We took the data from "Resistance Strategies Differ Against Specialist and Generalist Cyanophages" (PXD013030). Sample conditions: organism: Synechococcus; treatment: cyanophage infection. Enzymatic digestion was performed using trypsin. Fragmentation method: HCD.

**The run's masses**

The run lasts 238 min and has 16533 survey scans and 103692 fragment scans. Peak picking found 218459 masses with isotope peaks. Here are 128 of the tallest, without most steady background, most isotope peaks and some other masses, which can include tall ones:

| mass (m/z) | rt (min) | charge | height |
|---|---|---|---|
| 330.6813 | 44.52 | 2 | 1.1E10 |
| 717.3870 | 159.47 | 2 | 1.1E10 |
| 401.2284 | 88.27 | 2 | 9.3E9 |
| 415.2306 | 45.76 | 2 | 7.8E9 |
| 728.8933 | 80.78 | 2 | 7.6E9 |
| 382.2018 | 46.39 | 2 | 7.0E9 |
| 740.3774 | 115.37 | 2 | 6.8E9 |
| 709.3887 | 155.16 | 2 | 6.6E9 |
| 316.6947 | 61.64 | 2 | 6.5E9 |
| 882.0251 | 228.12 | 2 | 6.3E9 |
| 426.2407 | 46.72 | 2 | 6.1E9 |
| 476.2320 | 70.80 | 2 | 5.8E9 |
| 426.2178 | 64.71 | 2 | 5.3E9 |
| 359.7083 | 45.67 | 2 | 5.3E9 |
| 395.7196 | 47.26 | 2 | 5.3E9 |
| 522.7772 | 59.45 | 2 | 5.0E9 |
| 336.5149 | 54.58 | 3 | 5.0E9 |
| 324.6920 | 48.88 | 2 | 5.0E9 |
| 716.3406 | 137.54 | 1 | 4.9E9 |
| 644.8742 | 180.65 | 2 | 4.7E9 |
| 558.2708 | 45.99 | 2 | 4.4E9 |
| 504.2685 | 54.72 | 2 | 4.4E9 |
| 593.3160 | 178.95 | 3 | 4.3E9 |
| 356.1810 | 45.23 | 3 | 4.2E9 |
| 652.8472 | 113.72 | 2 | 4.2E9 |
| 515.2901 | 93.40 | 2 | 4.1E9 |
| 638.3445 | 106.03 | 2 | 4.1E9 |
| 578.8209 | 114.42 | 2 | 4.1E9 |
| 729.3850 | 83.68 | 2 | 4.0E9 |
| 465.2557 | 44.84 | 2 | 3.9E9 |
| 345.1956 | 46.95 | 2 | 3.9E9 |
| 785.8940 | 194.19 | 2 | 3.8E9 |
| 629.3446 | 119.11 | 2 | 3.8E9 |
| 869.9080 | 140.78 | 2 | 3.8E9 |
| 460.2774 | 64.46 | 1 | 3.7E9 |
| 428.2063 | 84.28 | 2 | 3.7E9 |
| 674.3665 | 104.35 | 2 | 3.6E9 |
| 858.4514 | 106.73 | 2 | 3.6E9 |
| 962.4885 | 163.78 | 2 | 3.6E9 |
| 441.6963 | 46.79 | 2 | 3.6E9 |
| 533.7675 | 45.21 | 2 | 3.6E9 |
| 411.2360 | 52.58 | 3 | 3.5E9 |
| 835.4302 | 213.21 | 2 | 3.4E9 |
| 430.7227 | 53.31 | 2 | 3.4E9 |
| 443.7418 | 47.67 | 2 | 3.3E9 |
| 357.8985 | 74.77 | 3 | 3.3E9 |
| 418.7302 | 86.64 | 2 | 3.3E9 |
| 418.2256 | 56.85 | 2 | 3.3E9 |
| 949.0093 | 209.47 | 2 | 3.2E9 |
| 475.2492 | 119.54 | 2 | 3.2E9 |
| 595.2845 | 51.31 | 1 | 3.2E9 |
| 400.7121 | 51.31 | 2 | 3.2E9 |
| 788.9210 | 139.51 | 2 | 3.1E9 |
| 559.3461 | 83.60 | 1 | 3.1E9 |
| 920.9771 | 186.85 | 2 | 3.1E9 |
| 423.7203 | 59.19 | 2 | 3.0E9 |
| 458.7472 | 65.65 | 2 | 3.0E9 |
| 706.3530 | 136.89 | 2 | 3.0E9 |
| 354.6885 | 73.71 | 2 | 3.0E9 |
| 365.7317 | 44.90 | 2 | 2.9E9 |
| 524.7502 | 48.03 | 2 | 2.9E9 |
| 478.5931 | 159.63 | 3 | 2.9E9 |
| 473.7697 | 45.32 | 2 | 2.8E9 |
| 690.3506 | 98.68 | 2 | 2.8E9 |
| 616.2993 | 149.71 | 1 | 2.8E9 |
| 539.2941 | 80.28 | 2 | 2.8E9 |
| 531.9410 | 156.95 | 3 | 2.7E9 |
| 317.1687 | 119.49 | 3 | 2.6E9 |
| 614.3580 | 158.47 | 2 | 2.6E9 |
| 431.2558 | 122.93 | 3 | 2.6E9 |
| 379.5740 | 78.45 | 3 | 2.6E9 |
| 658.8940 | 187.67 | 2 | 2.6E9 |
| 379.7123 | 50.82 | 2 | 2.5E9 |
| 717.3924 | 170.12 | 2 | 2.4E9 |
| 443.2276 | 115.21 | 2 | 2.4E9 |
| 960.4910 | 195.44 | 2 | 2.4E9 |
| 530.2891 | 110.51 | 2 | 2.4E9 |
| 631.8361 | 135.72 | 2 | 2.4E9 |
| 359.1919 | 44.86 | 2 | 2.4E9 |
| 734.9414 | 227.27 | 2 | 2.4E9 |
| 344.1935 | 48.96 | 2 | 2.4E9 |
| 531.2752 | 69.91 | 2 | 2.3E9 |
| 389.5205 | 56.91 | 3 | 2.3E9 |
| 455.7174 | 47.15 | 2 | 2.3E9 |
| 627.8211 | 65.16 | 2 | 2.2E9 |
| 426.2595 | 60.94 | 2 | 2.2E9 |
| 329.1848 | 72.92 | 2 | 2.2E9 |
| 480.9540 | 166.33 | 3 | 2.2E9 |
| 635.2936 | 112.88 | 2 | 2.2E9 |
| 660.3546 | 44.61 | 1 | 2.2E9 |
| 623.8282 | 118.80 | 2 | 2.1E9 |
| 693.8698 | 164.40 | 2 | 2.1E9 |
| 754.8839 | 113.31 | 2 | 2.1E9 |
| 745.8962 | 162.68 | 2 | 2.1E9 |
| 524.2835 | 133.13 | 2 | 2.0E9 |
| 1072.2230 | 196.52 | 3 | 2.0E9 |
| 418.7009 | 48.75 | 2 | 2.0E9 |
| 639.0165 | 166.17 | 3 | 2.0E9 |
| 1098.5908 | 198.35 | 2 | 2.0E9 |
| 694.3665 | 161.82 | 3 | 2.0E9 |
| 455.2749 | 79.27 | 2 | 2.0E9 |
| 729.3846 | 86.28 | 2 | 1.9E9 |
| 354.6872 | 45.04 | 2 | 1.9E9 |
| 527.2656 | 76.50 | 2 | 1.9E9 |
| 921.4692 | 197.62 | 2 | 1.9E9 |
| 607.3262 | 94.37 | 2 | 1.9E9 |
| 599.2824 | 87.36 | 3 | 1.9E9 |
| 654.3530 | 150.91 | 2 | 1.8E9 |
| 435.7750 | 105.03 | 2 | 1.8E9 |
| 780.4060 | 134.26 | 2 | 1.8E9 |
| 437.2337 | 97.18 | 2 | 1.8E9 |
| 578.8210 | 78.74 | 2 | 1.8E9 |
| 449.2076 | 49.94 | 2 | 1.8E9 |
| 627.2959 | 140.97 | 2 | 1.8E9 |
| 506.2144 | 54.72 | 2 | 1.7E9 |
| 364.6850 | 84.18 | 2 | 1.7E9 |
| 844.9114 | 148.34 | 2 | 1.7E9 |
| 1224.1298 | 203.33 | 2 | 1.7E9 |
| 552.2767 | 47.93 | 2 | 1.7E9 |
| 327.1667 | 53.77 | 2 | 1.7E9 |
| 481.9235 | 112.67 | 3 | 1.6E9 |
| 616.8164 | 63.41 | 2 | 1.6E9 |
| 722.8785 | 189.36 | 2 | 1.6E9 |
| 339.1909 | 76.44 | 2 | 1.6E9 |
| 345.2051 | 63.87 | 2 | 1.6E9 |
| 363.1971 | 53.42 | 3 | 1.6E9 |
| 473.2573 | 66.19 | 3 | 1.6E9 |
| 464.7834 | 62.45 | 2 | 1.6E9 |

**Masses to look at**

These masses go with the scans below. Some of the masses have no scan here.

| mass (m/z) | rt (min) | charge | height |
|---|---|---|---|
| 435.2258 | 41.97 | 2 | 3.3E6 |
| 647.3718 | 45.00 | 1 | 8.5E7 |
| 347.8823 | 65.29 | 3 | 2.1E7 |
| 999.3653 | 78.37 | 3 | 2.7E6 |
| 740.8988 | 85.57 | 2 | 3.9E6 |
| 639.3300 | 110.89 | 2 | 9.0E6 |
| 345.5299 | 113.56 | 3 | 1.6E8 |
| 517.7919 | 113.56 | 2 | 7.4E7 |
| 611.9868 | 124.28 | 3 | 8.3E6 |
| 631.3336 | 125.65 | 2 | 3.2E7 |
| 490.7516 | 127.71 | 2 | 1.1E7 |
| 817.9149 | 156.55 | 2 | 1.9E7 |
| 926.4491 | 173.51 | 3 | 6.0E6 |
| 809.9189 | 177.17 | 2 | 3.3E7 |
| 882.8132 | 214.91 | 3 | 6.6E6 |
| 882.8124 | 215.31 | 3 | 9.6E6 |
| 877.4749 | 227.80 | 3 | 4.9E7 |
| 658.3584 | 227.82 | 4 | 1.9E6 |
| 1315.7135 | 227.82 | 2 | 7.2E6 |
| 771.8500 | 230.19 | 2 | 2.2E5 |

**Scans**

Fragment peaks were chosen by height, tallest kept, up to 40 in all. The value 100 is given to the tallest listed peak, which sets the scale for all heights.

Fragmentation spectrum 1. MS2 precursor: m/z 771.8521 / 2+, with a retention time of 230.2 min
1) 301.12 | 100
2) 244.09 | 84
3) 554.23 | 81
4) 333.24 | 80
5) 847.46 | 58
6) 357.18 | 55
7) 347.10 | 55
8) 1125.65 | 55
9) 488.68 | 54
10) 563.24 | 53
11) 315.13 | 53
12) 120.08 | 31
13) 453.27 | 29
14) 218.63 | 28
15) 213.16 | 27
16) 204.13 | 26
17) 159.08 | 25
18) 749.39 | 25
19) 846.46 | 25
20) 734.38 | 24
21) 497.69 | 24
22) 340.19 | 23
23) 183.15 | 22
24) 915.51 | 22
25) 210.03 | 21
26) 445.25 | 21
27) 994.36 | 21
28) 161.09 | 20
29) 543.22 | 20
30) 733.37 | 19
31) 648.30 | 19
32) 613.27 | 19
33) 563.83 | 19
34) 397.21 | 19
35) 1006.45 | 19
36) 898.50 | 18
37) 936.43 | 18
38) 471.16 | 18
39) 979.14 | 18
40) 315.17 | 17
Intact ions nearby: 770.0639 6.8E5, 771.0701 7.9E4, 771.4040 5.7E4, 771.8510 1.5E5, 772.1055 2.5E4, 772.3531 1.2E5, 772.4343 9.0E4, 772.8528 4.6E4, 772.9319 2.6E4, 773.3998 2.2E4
First choice: no peptide assigned

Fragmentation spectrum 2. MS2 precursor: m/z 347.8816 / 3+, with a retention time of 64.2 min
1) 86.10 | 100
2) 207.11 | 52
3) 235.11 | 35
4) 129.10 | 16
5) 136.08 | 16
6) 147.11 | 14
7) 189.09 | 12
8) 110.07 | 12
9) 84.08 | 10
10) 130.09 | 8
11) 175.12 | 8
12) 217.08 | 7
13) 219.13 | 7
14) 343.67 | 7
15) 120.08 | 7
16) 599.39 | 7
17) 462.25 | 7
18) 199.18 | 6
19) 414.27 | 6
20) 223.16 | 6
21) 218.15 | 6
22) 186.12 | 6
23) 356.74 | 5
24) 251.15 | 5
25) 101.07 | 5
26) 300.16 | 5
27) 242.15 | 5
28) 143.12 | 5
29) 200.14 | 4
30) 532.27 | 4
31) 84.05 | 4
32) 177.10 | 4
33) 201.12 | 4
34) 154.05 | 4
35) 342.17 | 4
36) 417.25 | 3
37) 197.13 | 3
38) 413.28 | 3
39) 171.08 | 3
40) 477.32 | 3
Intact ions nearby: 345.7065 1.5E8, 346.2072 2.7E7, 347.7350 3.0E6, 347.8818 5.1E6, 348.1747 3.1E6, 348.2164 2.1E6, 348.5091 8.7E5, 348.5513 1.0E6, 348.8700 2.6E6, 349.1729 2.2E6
First choice: SELLGKPVAK
Chance of being right: 99%
Annotated peaks: 84.05 imm E-H2O, 84.08 imm K-NH3, 86.10 imm L/I, 129.10 y1-H2O, 130.09 y1-NH3, 147.11 y1, 186.12 internal GK, 189.09 a2, 197.13 internal PV, 200.14 y2-H2O, 201.12 y2-NH3, 217.08 b2, 218.15 y2, 356.74 y7++, 413.28 y8++, 414.27 y4, 599.39 y6

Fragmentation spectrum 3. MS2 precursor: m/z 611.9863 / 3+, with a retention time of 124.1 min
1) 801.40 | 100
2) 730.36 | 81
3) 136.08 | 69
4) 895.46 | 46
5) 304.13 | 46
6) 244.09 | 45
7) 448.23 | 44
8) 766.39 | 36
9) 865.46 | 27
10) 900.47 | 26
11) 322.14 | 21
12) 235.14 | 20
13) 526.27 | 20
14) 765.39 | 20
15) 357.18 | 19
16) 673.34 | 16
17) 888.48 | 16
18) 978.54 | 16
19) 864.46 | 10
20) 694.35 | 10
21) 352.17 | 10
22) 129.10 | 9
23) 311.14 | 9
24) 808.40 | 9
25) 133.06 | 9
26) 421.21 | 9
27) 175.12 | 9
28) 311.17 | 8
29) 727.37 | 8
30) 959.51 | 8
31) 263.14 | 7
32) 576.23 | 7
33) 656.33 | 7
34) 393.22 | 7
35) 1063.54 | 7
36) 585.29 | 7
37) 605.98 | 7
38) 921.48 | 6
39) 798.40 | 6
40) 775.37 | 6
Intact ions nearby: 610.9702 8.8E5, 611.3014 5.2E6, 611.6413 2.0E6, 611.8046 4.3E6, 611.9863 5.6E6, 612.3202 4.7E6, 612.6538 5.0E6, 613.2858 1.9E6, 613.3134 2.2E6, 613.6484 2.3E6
First choice: QAQQQELLPAAAHLC(cam)R
Chance of being right: 90%
Annotated peaks: 175.12 y1, 311.14 b3-NH3, 448.23 y3, 585.29 y4, 605.98 precursor-H2O+++, 656.33 y5, 727.37 y6, 798.40 y7, 808.40 b7-H2O, 895.46 y8, 921.48 b8-H2O
Apparently also in the isolation window: DQLVAYVQER, charge 2, m/z 610.82; its peaks: 244.09 b2, 357.18 b3, 694.35 y5, 765.39 y6, 864.46 y7

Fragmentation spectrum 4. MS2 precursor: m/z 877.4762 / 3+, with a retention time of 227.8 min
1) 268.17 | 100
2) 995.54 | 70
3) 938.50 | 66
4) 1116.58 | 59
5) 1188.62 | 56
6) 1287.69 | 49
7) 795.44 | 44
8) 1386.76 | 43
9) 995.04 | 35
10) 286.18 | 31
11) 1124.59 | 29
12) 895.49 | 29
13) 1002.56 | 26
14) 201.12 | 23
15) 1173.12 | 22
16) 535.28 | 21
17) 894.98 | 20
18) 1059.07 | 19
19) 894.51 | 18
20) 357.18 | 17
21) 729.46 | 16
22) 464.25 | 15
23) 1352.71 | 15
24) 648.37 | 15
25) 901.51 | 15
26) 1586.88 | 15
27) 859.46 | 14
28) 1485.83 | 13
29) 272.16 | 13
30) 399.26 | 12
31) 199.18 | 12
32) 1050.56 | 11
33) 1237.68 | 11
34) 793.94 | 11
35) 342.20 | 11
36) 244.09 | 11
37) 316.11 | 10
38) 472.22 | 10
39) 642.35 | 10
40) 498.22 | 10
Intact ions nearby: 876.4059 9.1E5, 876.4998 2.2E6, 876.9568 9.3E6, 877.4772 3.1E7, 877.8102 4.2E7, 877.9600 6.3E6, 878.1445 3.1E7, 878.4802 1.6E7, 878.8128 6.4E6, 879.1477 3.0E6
First choice: ATLLDQLSAMTVVVADTGDLEAIRK
Chance of being right: 99%
Annotated peaks: 201.12 internal LS, 244.09 internal DQ, 268.17 b3-H2O, 272.16 internal LSA, 286.18 b3, 342.20 internal LLD, 357.18 internal LDQ, 399.26 b4, 642.35 b6, 729.46 y6, 793.94 y15++, 859.46 y16++, 894.98 y17++, 895.49 b9-H2O, 901.51 y8, 938.50 y18++, 995.04 y19++, 995.54 y19++ isotope, 1002.56 y9, 1050.56 y20-NH3++, 1059.07 y20++, 1116.58 y21++, 1173.12 y22++, 1188.62 y11, 1287.69 y12, 1386.76 y13, 1485.83 y14, 1586.88 y15

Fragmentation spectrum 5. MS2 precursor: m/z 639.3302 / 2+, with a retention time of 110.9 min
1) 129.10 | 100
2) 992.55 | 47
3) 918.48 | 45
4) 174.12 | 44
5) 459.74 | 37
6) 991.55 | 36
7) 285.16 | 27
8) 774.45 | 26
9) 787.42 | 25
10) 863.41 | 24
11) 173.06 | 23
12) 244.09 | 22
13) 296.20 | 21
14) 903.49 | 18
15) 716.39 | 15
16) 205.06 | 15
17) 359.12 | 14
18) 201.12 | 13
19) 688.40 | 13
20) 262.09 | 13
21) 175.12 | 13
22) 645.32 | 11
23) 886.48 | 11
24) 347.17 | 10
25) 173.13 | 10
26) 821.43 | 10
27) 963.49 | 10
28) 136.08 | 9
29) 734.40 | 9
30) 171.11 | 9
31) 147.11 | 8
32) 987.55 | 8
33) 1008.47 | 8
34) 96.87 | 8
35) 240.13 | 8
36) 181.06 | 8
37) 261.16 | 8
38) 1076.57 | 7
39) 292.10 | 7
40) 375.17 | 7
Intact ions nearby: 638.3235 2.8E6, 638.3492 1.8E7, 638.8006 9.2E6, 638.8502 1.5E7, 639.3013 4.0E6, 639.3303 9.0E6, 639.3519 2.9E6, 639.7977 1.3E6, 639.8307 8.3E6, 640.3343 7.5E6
First choice: M(ox)GGLEGSAVTAIR
Chance of being right: 85%
Other contenders: none of these, probability 15%
Annotated peaks: 175.12 y1, 205.06 b2, 262.09 b3, 347.17 a4, 375.17 b4, 774.45 y8, 903.49 y9

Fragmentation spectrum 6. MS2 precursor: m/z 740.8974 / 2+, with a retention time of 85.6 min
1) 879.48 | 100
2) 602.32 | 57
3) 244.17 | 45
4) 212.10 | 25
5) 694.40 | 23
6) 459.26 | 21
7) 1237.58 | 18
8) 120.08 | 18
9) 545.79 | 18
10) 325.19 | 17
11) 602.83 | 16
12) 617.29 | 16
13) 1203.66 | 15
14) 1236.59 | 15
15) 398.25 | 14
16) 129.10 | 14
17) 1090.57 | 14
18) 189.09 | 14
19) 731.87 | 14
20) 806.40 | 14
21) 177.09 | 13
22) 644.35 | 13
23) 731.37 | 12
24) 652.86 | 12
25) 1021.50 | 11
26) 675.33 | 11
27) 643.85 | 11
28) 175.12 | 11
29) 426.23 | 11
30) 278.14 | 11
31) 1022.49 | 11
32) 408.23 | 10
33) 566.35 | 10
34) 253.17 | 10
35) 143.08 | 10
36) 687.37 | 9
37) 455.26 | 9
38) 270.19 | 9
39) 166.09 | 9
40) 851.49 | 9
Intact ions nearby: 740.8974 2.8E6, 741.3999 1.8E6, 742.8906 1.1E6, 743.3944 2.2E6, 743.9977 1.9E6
First choice: LRQPAQGQPNLTSA
Chance of being right: 99%
Annotated peaks: 177.09 y2, 189.09 internal TS, 212.10 internal PN, 253.17 b2-NH3, 270.19 b2, 278.14 y3, 325.19 internal PNL, 398.25 b3, 426.23 internal PNLT, 545.79 b10++, 566.35 b5, 602.32 y6, 643.85 b12-H2O++, 644.35 b12-NH3++, 652.86 b12++, 687.37 b13-H2O++, 694.40 b6, 851.49 a8, 879.48 b8, 1090.57 b10, 1203.66 b11

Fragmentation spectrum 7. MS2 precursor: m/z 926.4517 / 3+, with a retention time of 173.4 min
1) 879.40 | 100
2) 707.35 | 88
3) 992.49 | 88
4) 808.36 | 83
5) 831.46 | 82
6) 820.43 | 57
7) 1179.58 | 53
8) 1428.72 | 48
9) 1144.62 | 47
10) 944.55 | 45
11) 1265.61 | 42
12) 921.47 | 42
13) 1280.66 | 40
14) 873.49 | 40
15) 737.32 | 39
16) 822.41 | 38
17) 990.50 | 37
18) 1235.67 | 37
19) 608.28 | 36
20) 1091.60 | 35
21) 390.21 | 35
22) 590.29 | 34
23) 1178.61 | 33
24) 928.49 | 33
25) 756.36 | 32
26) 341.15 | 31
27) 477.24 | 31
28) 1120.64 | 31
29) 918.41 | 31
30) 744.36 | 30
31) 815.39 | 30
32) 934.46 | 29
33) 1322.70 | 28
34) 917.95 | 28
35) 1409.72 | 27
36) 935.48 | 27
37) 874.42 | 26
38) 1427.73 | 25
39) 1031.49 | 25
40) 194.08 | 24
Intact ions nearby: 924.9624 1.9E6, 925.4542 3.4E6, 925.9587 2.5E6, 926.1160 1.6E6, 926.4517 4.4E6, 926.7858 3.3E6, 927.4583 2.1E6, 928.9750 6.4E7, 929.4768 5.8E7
First choice: NHADVAVLTSPDQYSSVLAAM(ox)AESAGR as its M+1 isotope
Chance of being right: 90%
Annotated peaks: 341.15 internal PDQ, 390.21 y4, 590.29 y6, 608.28 b6, 707.35 b7, 737.32 y7, 744.36 y8-CH4SO, 756.36 b14++, 808.36 y8, 820.43 b8, 879.40 y9, 921.47 b9, 928.49 y10-CH4SO, 990.50 b10-H2O, 992.49 y10, 1265.61 y13

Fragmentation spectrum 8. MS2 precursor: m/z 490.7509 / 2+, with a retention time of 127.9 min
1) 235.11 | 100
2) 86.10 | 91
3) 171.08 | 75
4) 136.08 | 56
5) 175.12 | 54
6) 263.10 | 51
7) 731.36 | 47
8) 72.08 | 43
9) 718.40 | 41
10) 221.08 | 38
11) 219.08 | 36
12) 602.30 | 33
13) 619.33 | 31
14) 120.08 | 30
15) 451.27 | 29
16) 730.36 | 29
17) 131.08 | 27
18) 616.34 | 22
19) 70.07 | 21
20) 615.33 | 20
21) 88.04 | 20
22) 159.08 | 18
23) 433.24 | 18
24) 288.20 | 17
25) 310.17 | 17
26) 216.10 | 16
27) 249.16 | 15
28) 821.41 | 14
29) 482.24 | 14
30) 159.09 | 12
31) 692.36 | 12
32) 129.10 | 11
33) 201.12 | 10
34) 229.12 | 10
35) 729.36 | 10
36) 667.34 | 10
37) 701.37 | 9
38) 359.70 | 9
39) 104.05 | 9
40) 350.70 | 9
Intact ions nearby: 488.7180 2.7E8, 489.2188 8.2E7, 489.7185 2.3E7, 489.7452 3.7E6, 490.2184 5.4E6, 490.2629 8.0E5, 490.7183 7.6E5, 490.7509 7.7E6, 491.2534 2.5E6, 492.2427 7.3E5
First choice: SAGAWLMSR as its M+2 isotope
Chance of being right: 45%
Other contenders: none of these, probability 55%
Annotated peaks: 86.10 imm L/I, 104.05 imm M, 131.08 a2, 159.08 b2, 159.09 imm W, 175.12 y1, 216.10 b3, 692.36 y5

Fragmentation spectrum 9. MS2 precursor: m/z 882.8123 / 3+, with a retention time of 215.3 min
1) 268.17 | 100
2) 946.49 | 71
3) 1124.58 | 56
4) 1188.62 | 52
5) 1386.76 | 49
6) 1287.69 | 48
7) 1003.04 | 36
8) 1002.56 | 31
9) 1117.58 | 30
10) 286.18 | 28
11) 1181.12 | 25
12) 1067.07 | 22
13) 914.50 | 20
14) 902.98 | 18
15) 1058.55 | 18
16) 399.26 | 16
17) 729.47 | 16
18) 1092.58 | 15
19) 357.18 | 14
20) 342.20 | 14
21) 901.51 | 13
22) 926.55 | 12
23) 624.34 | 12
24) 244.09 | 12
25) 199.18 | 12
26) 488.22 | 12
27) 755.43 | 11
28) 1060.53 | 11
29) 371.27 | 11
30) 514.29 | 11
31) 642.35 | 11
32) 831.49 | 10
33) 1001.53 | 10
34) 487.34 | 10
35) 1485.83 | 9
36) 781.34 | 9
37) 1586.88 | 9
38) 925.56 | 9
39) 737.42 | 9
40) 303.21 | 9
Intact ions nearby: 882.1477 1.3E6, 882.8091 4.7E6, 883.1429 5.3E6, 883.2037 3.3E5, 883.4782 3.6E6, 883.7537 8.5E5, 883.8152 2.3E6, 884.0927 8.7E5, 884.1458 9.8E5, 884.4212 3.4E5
Compared with scan 4, the neutral mass is about 16.01 Da heavier. Recurring here: that scan's y6, y8, y9, y11, y12, y13, y14 and y15. Moved by the same mass, divided by the ion's charge: scan 4's y17++ to 902.98, y18++ to 946.49, y19++ to 1003.04, y20++ to 1067.07, y21++ to 1124.58.
First choice: ATLLDQLSAM(ox)TVVVADTGDLEAIRK
Chance of being right: 90%
Annotated peaks: 244.09 internal DQ, 268.17 b3-H2O, 286.18 b3, 303.21 y2, 342.20 internal LLD, 357.18 internal LDQ, 371.27 a4, 399.26 b4, 487.34 y4, 514.29 b5, 624.34 b6-H2O, 642.35 b6, 729.47 y6, 737.42 b7-H2O, 755.43 b7, 901.51 y8, 902.98 y17++, 914.50 y18-CH4SO++, 946.49 y18++, 1002.56 y9, 1003.04 y19++, 1058.55 y20-NH3++, 1060.53 b10, 1067.07 y20++, 1092.58 y21-CH4SO++, 1117.58 y10, 1124.58 y21++, 1181.12 y22++, 1188.62 y11, 1287.69 y12, 1386.76 y13, 1485.83 y14, 1586.88 y15

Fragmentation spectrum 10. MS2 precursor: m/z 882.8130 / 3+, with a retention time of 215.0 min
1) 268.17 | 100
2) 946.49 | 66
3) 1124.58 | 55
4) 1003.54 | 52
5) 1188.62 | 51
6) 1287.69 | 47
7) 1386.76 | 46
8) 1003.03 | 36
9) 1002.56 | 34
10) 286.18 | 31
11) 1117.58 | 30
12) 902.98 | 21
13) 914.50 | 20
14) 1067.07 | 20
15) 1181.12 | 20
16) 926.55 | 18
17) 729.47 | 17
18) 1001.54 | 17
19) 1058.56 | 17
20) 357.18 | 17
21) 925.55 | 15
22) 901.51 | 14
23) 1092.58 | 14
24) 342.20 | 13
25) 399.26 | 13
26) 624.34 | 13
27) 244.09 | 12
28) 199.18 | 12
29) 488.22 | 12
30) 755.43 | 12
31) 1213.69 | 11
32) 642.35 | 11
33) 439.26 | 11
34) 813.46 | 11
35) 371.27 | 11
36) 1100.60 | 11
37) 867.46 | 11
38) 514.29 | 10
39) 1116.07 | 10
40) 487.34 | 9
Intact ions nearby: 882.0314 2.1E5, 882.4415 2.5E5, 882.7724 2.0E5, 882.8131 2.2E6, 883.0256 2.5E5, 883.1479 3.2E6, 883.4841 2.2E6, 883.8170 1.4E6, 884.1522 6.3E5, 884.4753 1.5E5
The same precursor as scan 9 and at about the same time. Recurring here: that scan's y12, y13, y17++, y18++, y19++, y20++, y21++ and y22++.
First choice: ATLLDQLSAM(ox)TVVVADTGDLEAIRK
Chance of being right: 90%
Annotated peaks: 244.09 internal DQ, 268.17 b3-H2O, 286.18 b3, 342.20 internal LLD, 357.18 internal LDQ, 371.27 a4, 399.26 b4, 487.34 y4, 514.29 b5, 624.34 b6-H2O, 642.35 b6, 729.47 y6, 755.43 b7, 867.46 y16++, 901.51 y8, 902.98 y17++, 914.50 y18-CH4SO++, 946.49 y18++, 1002.56 y9, 1003.03 y19++, 1003.54 y19++ isotope, 1058.56 y20-NH3++, 1067.07 y20++, 1092.58 y21-CH4SO++, 1116.07 y21-NH3++, 1117.58 y10, 1124.58 y21++, 1181.12 y22++, 1188.62 y11, 1287.69 y12, 1386.76 y13

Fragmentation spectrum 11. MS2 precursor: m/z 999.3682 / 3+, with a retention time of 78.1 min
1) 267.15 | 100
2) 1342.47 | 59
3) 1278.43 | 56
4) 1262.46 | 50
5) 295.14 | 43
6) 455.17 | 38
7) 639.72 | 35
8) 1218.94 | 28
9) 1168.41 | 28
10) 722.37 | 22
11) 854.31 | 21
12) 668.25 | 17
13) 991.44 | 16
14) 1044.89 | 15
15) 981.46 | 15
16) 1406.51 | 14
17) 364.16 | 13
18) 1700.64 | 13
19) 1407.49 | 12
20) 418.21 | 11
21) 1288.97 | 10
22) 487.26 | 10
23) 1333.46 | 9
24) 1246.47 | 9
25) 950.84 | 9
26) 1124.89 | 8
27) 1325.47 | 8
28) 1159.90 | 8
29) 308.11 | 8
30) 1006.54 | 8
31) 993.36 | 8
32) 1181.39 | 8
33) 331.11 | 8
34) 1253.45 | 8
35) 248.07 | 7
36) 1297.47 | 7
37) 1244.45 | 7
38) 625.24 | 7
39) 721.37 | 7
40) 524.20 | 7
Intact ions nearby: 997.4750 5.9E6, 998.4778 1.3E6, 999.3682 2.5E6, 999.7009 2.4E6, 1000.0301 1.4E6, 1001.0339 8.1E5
First choice: unidentified

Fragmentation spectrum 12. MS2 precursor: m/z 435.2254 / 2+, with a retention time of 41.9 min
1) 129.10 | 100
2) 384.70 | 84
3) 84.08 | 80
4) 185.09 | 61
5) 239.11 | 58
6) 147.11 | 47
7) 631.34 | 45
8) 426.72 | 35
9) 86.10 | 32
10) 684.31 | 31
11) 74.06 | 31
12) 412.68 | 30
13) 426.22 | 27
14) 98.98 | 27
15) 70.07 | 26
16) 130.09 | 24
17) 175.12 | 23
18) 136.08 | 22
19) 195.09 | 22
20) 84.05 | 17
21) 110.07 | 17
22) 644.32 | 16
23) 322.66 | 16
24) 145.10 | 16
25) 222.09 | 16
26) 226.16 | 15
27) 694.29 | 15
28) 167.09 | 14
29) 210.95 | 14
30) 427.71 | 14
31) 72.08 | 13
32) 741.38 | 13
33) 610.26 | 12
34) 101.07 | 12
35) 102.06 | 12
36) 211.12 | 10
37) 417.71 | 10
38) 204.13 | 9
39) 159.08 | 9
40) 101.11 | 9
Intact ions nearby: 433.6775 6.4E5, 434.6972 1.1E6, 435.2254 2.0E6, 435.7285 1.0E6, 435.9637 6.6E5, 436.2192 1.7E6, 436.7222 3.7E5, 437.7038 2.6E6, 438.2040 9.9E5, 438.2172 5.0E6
First choice: THEQNLK
Chance of being right: 90%
Annotated peaks: 74.06 a1, 84.05 imm E-H2O, 84.08 imm K-NH3, 86.10 imm L/I, 101.07 imm Q, 101.11 imm K, 102.06 imm E, 110.07 imm H, 129.10 y1-H2O, 130.09 y1-NH3, 147.11 y1, 211.12 a2, 239.11 b2, 384.70 y6++, 610.26 b5, 631.34 y5

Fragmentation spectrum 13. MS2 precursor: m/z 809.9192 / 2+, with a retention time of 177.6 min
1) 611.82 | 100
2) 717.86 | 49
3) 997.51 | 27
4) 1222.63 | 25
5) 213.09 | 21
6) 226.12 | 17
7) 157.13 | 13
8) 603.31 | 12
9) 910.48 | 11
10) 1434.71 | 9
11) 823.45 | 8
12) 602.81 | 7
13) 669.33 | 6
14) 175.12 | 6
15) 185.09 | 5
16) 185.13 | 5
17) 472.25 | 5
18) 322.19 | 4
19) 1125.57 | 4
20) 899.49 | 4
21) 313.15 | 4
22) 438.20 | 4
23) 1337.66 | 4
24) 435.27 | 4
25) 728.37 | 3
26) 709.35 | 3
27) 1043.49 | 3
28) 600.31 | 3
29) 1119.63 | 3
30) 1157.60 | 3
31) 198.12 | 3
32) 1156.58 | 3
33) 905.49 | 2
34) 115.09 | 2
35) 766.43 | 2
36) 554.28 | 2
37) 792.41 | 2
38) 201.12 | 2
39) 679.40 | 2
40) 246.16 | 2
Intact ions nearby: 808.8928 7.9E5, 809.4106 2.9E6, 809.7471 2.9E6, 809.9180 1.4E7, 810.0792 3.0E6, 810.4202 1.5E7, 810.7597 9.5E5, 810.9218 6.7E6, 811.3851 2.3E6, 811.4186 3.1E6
First choice: AIPDPQSSGSMLLFR
Chance of being right: 99%
Annotated peaks: 157.13 a2, 175.12 y1, 185.09 internal PD-CO, 185.13 b2, 198.12 internal PQ-CO, 213.09 internal PD, 226.12 internal PQ, 313.15 internal PQS, 322.19 y2, 435.27 y3, 438.20 internal PDPQ, 554.28 y10-H2O++, 602.81 y11-H2O++, 603.31 y11-NH3++, 611.82 y11++, 669.33 y12++, 679.40 y5, 709.35 b7, 717.86 y13++, 766.43 y6, 823.45 y7, 910.48 y8, 997.51 y9, 1125.57 y10, 1222.63 y11, 1337.66 y12, 1434.71 y13

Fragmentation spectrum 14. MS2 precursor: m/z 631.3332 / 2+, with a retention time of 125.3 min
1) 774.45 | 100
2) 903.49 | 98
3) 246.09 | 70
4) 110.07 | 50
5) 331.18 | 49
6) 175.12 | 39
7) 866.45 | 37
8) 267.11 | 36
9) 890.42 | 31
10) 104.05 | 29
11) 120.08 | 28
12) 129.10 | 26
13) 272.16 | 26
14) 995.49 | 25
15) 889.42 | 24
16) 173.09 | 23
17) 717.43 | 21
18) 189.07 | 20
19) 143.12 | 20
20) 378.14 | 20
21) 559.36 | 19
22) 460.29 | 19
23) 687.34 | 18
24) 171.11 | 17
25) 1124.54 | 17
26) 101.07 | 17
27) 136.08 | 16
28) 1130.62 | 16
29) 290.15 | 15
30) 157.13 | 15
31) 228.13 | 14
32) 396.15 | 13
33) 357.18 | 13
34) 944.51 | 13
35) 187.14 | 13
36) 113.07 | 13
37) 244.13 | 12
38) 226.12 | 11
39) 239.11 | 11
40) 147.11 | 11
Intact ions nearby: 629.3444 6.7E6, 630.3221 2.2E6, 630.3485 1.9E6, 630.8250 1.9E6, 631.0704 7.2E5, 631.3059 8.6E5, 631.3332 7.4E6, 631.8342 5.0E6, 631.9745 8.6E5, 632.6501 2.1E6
Compared with scan 5, the neutral mass is about 15.99 Da lighter. The peaks in common include that scan's y1, y8 and y9. Shifted by that mass: that scan's b2 to 189.07, b3 to 246.09.
First choice: MGGLEGSAVTAIR
Chance of being right: 99%
Annotated peaks: 104.05 imm M, 143.12 internal GL-CO, 171.11 internal GL, 173.09 internal TA, 175.12 y1, 189.07 b2, 228.13 internal GGL, 246.09 b3, 272.16 internal AVT, 357.18 internal GGLE, 460.29 y4, 559.36 y5, 717.43 y7, 774.45 y8, 903.49 y9, 1130.62 y12

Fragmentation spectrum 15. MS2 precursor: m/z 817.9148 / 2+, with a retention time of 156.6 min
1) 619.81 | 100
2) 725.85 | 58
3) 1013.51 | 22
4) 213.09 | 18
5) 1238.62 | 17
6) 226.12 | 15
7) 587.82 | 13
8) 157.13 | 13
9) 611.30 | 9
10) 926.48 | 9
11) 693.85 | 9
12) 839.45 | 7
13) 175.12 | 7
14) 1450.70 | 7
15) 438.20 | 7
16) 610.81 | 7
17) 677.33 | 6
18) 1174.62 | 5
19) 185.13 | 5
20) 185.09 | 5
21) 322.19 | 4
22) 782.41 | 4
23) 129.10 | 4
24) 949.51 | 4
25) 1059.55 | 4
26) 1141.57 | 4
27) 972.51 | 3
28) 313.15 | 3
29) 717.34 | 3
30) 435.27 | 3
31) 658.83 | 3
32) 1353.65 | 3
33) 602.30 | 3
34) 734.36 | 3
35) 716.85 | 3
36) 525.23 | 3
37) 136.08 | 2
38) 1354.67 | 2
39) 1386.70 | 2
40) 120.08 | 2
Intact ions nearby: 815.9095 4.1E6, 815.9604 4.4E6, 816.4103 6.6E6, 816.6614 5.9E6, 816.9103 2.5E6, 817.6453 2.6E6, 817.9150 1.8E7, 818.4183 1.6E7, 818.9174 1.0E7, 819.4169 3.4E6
Relative to scan 13, this peptide measures about 15.99 Da heavier. Shared peaks include that scan's b2, y1, y2 and y3. Shifted by that mass: that scan's y7 to 839.45, y8 to 926.48, y9 to 1013.51, y10 to 1141.57, y11 to 1238.62.
First choice: AIPDPQSSGSM(ox)LLFR
Chance of being right: 99%
Annotated peaks: 120.08 imm F, 157.13 a2, 175.12 y1, 185.09 internal PD-CO, 185.13 b2, 213.09 internal PD, 226.12 internal PQ, 313.15 internal PQS, 322.19 y2, 435.27 y3, 438.20 internal PDPQ, 525.23 internal PDPQS, 587.82 y11-CH4SO++, 610.81 y11-H2O++, 611.30 y11-NH3++, 619.81 y11++, 677.33 y12++, 693.85 y13-CH4SO++, 716.85 y13-H2O++, 717.34 y13-NH3++, 725.85 y13++, 839.45 y7, 926.48 y8, 949.51 y9-CH4SO, 1013.51 y9, 1141.57 y10, 1174.62 y11-CH4SO, 1238.62 y11, 1353.65 y12, 1386.70 y13-CH4SO, 1450.70 y13

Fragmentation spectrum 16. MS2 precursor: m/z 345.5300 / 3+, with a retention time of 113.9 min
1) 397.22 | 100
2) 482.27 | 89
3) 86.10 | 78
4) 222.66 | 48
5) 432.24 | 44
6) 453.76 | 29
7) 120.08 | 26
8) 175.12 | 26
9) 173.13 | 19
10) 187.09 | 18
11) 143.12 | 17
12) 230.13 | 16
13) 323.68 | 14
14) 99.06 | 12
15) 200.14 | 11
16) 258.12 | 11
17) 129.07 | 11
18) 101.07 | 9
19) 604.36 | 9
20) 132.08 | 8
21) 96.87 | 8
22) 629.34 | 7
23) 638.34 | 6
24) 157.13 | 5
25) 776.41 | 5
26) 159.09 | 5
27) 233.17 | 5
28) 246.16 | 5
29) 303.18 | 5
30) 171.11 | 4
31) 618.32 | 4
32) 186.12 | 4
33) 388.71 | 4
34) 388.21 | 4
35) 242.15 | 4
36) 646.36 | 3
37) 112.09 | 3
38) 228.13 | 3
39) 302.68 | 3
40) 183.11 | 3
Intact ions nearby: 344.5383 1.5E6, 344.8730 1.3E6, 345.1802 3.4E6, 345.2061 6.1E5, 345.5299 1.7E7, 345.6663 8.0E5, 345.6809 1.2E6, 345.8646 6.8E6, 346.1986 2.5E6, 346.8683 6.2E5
First choice: AGIFSDLRR
Chance of being right: 99%
Annotated peaks: 86.10 imm L/I, 101.07 a2, 112.09 imm R-NH3, 120.08 imm F, 129.07 b2, 143.12 internal GI-CO, 171.11 internal GI, 175.12 y1, 222.66 y3++, 242.15 b3, 323.68 y5++, 388.21 y6-H2O++, 388.71 y6-NH3++, 397.22 y6++, 453.76 y7++, 482.27 y8++, 629.34 y5-NH3, 646.36 y5, 776.41 y6-NH3

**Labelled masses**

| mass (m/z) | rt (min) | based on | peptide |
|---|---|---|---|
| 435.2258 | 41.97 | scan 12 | THEQNLK |
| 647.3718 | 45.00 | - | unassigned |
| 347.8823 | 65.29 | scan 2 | SELLGKPVAK |
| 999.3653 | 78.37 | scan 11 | unassigned |
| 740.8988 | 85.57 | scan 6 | LRQPAQGQPNLTSA |
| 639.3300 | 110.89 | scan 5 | M(ox)GGLEGSAVTAIR |
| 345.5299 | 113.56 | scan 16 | AGIFSDLRR |
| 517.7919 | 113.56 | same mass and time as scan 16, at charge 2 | AGIFSDLRR |
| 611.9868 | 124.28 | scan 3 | QAQQQELLPAAAHLC(cam)R |
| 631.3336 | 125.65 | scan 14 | MGGLEGSAVTAIR |
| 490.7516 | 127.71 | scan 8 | SAGAWLMSR as its M+2 isotope (only a guess) |
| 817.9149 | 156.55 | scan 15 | AIPDPQSSGSM(ox)LLFR |
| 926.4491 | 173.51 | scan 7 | NHADVAVLTSPDQYSSVLAAM(ox)AESAGR as its M+1 isotope |
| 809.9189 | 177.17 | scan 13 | AIPDPQSSGSMLLFR |
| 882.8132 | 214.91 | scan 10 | ATLLDQLSAM(ox)TVVVADTGDLEAIRK |
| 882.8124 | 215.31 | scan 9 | ATLLDQLSAM(ox)TVVVADTGDLEAIRK |
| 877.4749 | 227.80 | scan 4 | ATLLDQLSAMTVVVADTGDLEAIRK |
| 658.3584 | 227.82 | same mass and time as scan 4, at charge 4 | ATLLDQLSAMTVVVADTGDLEAIRK |
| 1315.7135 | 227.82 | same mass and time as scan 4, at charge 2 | ATLLDQLSAMTVVVADTGDLEAIRK |
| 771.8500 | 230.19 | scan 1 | unassigned |